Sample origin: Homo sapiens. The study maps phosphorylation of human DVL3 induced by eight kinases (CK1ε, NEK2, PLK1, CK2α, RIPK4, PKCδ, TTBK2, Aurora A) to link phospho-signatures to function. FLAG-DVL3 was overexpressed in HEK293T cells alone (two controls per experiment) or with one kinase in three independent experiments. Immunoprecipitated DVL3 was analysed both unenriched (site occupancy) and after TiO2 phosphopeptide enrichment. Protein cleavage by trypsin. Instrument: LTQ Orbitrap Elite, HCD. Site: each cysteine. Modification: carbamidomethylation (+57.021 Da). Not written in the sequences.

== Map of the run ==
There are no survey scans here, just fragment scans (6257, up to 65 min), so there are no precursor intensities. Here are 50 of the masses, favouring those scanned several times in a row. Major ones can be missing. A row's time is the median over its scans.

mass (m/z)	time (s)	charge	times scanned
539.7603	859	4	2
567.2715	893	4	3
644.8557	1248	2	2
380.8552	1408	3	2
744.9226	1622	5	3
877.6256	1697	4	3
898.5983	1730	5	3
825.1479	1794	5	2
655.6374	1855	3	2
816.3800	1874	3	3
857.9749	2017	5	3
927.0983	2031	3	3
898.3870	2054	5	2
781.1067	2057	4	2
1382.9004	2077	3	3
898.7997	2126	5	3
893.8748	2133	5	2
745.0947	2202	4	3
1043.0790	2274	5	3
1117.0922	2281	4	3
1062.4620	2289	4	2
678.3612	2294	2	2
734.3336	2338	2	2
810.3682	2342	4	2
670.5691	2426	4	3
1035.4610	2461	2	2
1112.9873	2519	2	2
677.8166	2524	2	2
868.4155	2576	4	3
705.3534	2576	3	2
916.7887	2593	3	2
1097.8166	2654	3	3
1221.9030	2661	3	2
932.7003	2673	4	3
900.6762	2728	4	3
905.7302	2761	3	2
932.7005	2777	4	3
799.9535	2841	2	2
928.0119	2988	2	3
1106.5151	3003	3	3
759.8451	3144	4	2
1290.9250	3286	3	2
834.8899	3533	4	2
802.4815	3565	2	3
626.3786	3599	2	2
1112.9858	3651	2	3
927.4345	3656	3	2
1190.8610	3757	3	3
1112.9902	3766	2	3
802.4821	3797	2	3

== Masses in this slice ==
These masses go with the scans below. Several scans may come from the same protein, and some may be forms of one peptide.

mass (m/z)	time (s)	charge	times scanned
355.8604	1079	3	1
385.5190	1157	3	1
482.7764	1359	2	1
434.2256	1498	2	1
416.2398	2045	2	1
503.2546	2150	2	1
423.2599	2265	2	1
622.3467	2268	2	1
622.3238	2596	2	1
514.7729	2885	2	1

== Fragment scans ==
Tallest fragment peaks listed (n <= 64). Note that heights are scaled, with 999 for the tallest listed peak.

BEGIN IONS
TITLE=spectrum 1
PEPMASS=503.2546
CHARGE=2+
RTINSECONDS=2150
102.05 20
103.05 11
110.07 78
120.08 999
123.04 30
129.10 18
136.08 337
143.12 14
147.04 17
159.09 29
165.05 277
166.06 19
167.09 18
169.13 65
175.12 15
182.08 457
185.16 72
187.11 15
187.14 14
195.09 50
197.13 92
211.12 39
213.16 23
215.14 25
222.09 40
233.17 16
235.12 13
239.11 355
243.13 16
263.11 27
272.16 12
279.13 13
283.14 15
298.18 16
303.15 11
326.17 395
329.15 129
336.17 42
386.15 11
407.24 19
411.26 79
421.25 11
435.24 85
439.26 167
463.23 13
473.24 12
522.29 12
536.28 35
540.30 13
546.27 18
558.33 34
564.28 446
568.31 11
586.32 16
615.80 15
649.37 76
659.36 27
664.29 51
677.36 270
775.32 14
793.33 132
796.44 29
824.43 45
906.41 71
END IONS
Leading candidate: THPVEIFY
Conf.: 99%
Peak annotations:
mz,ion
182.08,y1 +Y
329.15,y2 +F
239.11,b2 +TH
336.17,b3 +P
435.24,b4 +V
564.28,b5 +E
677.36,b6 +I
824.43,b7 +F
546.27,b5-H2O
211.12,a2
407.24,a4
536.28,a5
649.37,a6
796.44,a7
169.13,int(PV-CO)
197.13,int(PV)
215.14,int(EI-CO)
235.12,int(HP)
243.13,int(EI)
326.17,int(PVE)
439.26,int(PVEI)
463.23,int(HPVE)
586.32,int(PVEIF)
102.05,immonium E
110.07,immonium H
120.08,immonium F
136.08,immonium Y

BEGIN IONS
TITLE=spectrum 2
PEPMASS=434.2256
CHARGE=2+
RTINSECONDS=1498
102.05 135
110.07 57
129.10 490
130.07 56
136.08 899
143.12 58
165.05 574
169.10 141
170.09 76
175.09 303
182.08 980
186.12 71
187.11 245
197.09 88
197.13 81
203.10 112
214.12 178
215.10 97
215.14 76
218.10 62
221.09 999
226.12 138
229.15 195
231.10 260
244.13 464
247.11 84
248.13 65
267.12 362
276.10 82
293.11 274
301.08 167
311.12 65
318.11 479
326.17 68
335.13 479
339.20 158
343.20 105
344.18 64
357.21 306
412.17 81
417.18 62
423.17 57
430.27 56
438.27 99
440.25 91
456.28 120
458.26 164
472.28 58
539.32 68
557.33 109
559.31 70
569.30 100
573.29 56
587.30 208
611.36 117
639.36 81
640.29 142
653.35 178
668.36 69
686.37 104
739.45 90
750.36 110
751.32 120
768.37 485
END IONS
Leading candidate: VDKITEY
Conf.: 99%
Peak annotations:
mz,ion
182.08,y1 +Y
311.12,y2 +E
412.17,y3 +T
653.35,y5 +KI
768.37,y6 +D
215.10,b2 +VD
343.20,b3 +K
456.28,b4 +I
557.33,b5 +T
686.37,b6 +E
293.11,y2-H2O
750.36,y6-H2O
197.09,b2-H2O
326.17,b3-NH3
438.27,b4-H2O
539.32,b5-H2O
668.36,b6-H2O
187.11,a2
344.18,int(ITE)
357.21,int(DKI)
458.26,int(DKIT)
102.05,immonium E
136.08,immonium Y

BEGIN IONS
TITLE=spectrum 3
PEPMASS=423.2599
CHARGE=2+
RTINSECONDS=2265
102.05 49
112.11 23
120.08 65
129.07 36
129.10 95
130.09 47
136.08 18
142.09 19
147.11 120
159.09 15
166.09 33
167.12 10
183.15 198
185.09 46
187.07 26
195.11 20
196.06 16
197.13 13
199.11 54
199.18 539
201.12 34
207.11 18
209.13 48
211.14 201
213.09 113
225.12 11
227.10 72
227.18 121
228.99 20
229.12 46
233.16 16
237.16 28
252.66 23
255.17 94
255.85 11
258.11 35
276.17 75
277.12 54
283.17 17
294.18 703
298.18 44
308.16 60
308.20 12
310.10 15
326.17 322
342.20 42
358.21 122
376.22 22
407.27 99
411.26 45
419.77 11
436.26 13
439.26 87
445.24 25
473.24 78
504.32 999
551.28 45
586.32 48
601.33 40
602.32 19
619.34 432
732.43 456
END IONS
Leading candidate: ILDPIFK
Conf.: 99%
Peak annotations:
mz,ion
147.11,y1 +K
294.18,y2 +F
407.27,y3 +I
504.32,y4 +P
252.66,y4²⁺
619.34,y5 +D
732.43,y6 +L
227.18,b2 +IL
342.20,b3 +D
439.26,b4 +P
129.10,y1-H2O
130.09,y1-NH3
276.17,y2-H2O
601.33,y5-H2O
602.32,y5-NH3
199.18,a2
411.26,a4
183.15,int(PI-CO)
185.09,int(DP-CO)
201.12,int(LD-CO)
211.14,int(PI)
213.09,int(DP)
229.12,int(LD)
326.17,int(LDP)
358.21,int(PIF)
473.24,int(DPIF)
120.08,immonium F

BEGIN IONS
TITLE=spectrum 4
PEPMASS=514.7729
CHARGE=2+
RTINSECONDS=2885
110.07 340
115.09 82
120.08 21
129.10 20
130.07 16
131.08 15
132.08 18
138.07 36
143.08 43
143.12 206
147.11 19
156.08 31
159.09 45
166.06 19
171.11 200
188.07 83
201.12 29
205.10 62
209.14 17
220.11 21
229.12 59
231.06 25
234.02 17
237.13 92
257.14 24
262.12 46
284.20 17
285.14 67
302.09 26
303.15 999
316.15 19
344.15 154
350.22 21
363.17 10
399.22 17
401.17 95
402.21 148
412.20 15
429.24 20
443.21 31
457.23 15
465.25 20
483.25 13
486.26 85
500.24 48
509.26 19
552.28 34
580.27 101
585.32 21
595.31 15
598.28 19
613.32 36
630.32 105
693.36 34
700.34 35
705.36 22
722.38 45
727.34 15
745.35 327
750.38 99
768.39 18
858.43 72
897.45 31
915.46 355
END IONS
Leading candidate: LGIDDLVHF
Conf.: 99%
Peak annotations:
mz,ion
303.15,y2 +HF
402.21,y3 +V
630.32,y5 +DL
745.35,y6 +D
858.43,y7 +I
915.46,y8 +G
171.11,b2 +LG
284.20,b3 +I
399.22,b4 +D
285.14,y2-H2O
727.34,y6-H2O
897.45,y8-H2O
143.12,a2
201.12,int(ID-CO)
209.14,int(VH-CO)
229.12,int(ID)
231.06,int(DD)
237.13,int(VH)
344.15,int(IDD)
350.22,int(LVH)
401.17,int(GIDD)
443.21,int(DDLV)
457.23,int(IDDL)
465.25,int(DLVH)
110.07,immonium H
120.08,immonium F

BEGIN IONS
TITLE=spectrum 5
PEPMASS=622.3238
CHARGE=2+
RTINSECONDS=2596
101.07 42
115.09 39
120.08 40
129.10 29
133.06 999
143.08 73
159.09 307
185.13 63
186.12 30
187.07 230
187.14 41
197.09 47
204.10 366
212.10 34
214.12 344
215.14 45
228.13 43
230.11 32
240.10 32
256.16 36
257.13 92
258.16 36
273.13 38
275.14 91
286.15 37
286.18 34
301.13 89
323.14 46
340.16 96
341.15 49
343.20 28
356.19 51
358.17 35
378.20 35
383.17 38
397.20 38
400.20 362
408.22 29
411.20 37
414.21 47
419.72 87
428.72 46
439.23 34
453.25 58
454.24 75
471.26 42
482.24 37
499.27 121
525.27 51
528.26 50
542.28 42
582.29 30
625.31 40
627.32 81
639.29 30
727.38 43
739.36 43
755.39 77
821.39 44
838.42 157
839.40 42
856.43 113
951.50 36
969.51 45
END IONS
Leading candidate: VNWVQQTLAAN
Conf.: 99%
Peak annotations:
mz,ion
133.06,y1 +N
204.10,y2 +A
275.14,y3 +A
214.12,b2 +VN
400.20,b3 +W
499.27,b4 +V
627.32,b5 +Q
755.39,b6 +Q
856.43,b7 +T
187.07,y2-NH3
257.13,y3-H2O
727.38,y7-H2O
197.09,b2-NH3
383.17,b3-NH3
482.24,b4-NH3
838.42,b7-H2O
839.40,b7-NH3
951.50,b8-H2O
186.12,a2
115.09,int(AA-CO)
143.08,int(AA)
185.13,int(LA)
187.14,int(TL-CO)
212.10,int(QT-H2O)
215.14,int(TL)
228.13,int(VQ)
230.11,int(QT)
256.16,int(LAA)
258.16,int(WV-CO)
273.13,int(NW-CO)
286.15,int(WV)
286.18,int(TLA)
301.13,int(NW)
340.16,int(QQT-H2O)
343.20,int(QTL)
356.19,int(VQQ)
358.17,int(QQT)
528.26,int(NWVQ)
101.07,immonium Q
159.09,immonium W

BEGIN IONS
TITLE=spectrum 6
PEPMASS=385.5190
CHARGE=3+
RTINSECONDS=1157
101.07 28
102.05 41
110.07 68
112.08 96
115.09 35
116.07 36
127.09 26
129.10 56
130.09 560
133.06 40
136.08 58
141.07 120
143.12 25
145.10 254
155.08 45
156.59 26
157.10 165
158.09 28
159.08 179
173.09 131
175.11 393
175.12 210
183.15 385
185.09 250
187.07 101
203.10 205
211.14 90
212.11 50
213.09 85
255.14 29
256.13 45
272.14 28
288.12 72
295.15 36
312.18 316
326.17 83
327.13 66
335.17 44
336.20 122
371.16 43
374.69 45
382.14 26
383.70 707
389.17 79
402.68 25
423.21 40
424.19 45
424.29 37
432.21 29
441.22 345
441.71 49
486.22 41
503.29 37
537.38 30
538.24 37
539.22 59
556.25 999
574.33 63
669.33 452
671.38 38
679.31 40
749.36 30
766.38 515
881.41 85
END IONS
Leading candidate: TTADPIDEHR
Conf.: 99%
Peak annotations:
mz,ion
175.12,y1 +R
312.18,y2 +H
156.59,y2²⁺
441.22,y3 +E
556.25,y4 +D
669.33,y5 +I
335.17,y5²⁺
766.38,y6 +P
383.70,y6²⁺
881.41,y7 +D
203.10,b2 +TT
389.17,b4 +AD
486.22,b5 +P
158.09,y1-NH3
295.15,y2-NH3
423.21,y3-H2O
212.11,y3-H2O²⁺
538.24,y4-H2O
539.22,y4-NH3
749.36,y6-NH3
374.69,y6-H2O²⁺
432.21,y7-H2O²⁺
185.09,b2-H2O
256.13,b3-H2O
371.16,b4-H2O
175.11,a2
145.10,int(TA-CO)
155.08,int(TA-H2O)
159.08,int(AD-CO)
173.09,int(TA)
183.15,int(PI-CO)
187.07,int(AD)
211.14,int(PI)
213.09,int(DP)
288.12,int(TAD)
326.17,int(DPI)
382.14,int(DEH)
102.05,immonium E
110.07,immonium H

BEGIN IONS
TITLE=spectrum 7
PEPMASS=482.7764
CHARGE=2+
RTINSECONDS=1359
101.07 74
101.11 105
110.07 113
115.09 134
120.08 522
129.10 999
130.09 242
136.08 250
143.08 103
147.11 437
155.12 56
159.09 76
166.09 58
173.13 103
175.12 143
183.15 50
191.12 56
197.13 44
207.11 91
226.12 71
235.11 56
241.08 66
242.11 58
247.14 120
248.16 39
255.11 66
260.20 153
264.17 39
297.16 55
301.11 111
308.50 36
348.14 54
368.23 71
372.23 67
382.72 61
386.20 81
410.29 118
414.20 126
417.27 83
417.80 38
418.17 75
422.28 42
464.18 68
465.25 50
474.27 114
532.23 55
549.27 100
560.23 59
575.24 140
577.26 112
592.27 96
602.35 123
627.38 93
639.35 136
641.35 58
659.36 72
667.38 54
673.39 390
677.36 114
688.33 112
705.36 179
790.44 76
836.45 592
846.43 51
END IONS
Leading candidate: KYADNILK
Conf.: 99%
Peak annotations:
mz,ion
147.11,y1 +K
260.20,y2 +L
602.35,y5 +DNI
673.39,y6 +A
836.45,y7 +Y
592.27,b5
705.36,b6 +I
129.10,y1-H2O
130.09,y1-NH3
575.24,b5-NH3
688.33,b6-NH3
101.11,a1
264.17,a2
677.36,a6
474.27,parent-NH3²⁺
301.11,int(ADN)
414.20,int(ADNI)
136.08,immonium Y

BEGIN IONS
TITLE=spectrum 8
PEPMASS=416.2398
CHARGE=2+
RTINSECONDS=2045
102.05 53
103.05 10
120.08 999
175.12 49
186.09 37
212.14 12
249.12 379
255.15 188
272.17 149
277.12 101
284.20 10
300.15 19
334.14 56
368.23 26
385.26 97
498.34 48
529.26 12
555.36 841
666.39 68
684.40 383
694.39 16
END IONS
Leading candidate: FEGLLPR
Conf.: 99%
Peak annotations:
mz,ion
175.12,y1 +R
272.17,y2 +P
385.26,y3 +L
498.34,y4 +L
555.36,y5 +G
684.40,y6 +E
277.12,b2 +FE
334.14,b3 +G
255.15,y2-NH3
368.23,y3-NH3
666.39,y6-H2O
249.12,a2
284.20,int(GLL)
300.15,int(EGL)
102.05,immonium E
120.08,immonium F

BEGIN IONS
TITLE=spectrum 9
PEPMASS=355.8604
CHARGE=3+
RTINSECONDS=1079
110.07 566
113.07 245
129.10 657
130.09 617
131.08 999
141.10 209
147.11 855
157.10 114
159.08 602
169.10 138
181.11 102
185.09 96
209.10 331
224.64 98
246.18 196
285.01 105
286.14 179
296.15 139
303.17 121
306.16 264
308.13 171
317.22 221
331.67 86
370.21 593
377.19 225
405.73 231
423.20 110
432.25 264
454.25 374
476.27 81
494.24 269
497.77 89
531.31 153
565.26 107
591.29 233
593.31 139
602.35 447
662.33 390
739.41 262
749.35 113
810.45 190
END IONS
Leading candidate: ASPAHAVDAVK
Conf.: 99%
Peak annotations:
mz,ion
147.11,y1 +K
246.18,y2 +V
317.22,y3 +A
432.25,y4 +D
531.31,y5 +V
602.35,y6 +A
739.41,y7 +H
370.21,y7²⁺
810.45,y8 +A
405.73,y8²⁺
454.25,y9²⁺ +P
303.17,y9³⁺
497.77,y10²⁺ +S
159.08,b2 +AS
749.35,b8
129.10,y1-H2O
130.09,y1-NH3
131.08,a2
141.10,int(PA-CO)
157.10,int(SP-CO)
169.10,int(PA)
181.11,int(AH-CO)
185.09,int(SP)
209.10,int(AH)
286.14,int(AVD)
306.16,int(PAH)
377.19,int(PAHA)
423.20,int(HAVD)
591.29,int(PAHAVD)
110.07,immonium H

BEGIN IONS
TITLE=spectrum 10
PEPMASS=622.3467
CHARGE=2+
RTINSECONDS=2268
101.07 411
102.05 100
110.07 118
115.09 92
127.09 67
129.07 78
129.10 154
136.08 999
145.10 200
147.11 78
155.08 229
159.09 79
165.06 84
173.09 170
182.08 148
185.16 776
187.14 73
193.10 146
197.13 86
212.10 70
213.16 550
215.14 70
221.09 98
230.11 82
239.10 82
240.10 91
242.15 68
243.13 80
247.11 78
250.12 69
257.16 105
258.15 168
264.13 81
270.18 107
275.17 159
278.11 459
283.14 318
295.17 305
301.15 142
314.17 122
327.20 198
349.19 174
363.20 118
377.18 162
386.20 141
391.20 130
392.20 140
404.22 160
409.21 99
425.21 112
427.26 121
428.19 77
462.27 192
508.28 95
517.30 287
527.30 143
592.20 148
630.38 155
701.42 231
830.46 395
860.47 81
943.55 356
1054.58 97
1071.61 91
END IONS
Leading candidate: ATQLEAILEQK
Conf.: 99%
Peak annotations:
mz,ion
147.11,y1 +K
275.17,y2 +Q
404.22,y3 +E
517.30,y4 +L
630.38,y5 +I
701.42,y6 +A
830.46,y7 +E
943.55,y8 +L
1071.61,y9 +Q
173.09,b2 +AT
301.15,b3 +Q
129.10,y1-H2O
257.16,y2-H2O
258.15,y2-NH3
386.20,y3-H2O
1054.58,y9-NH3
527.30,y9-H2O²⁺
155.08,b2-H2O
283.14,b3-H2O
145.10,a2
314.17,int(LEA)
427.26,int(LEAI)
101.07,immonium Q
102.05,immonium E

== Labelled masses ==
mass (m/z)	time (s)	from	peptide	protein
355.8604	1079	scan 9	ASPAHAVDAVK	EIF3B
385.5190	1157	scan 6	TTADPIDEHR	KIF2A
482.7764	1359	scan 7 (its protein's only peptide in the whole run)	KYADNILK	SLC35A3 (or a close relative) (rests on one peptide)
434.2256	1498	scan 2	VDKITEY	AP2B1 (or a close relative)
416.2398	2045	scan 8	FEGLLPR	CWC22
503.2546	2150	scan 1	THPVEIFY	DHX15
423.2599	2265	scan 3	ILDPIFK	EEF2
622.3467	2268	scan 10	ATQLEAILEQK	KIF2A
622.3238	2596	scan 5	VNWVQQTLAAN	Chymotrypsinogen A (P00766) of Bos taurus, a contaminant
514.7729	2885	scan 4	LGIDDLVHF	DHX15

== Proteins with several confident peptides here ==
- Scans 1 and 4: 2 peptides of ATP-dependent RNA helicase DHX15 (DHX15, O43143). These scans cover residues 316-323 and 517-525 of its 795 residues.
- Scans 6 and 10: 2 peptides of Kinesin-like protein KIF2A (KIF2A, O00139). These scans cover residues 214-223 and 660-670 of its 706 residues.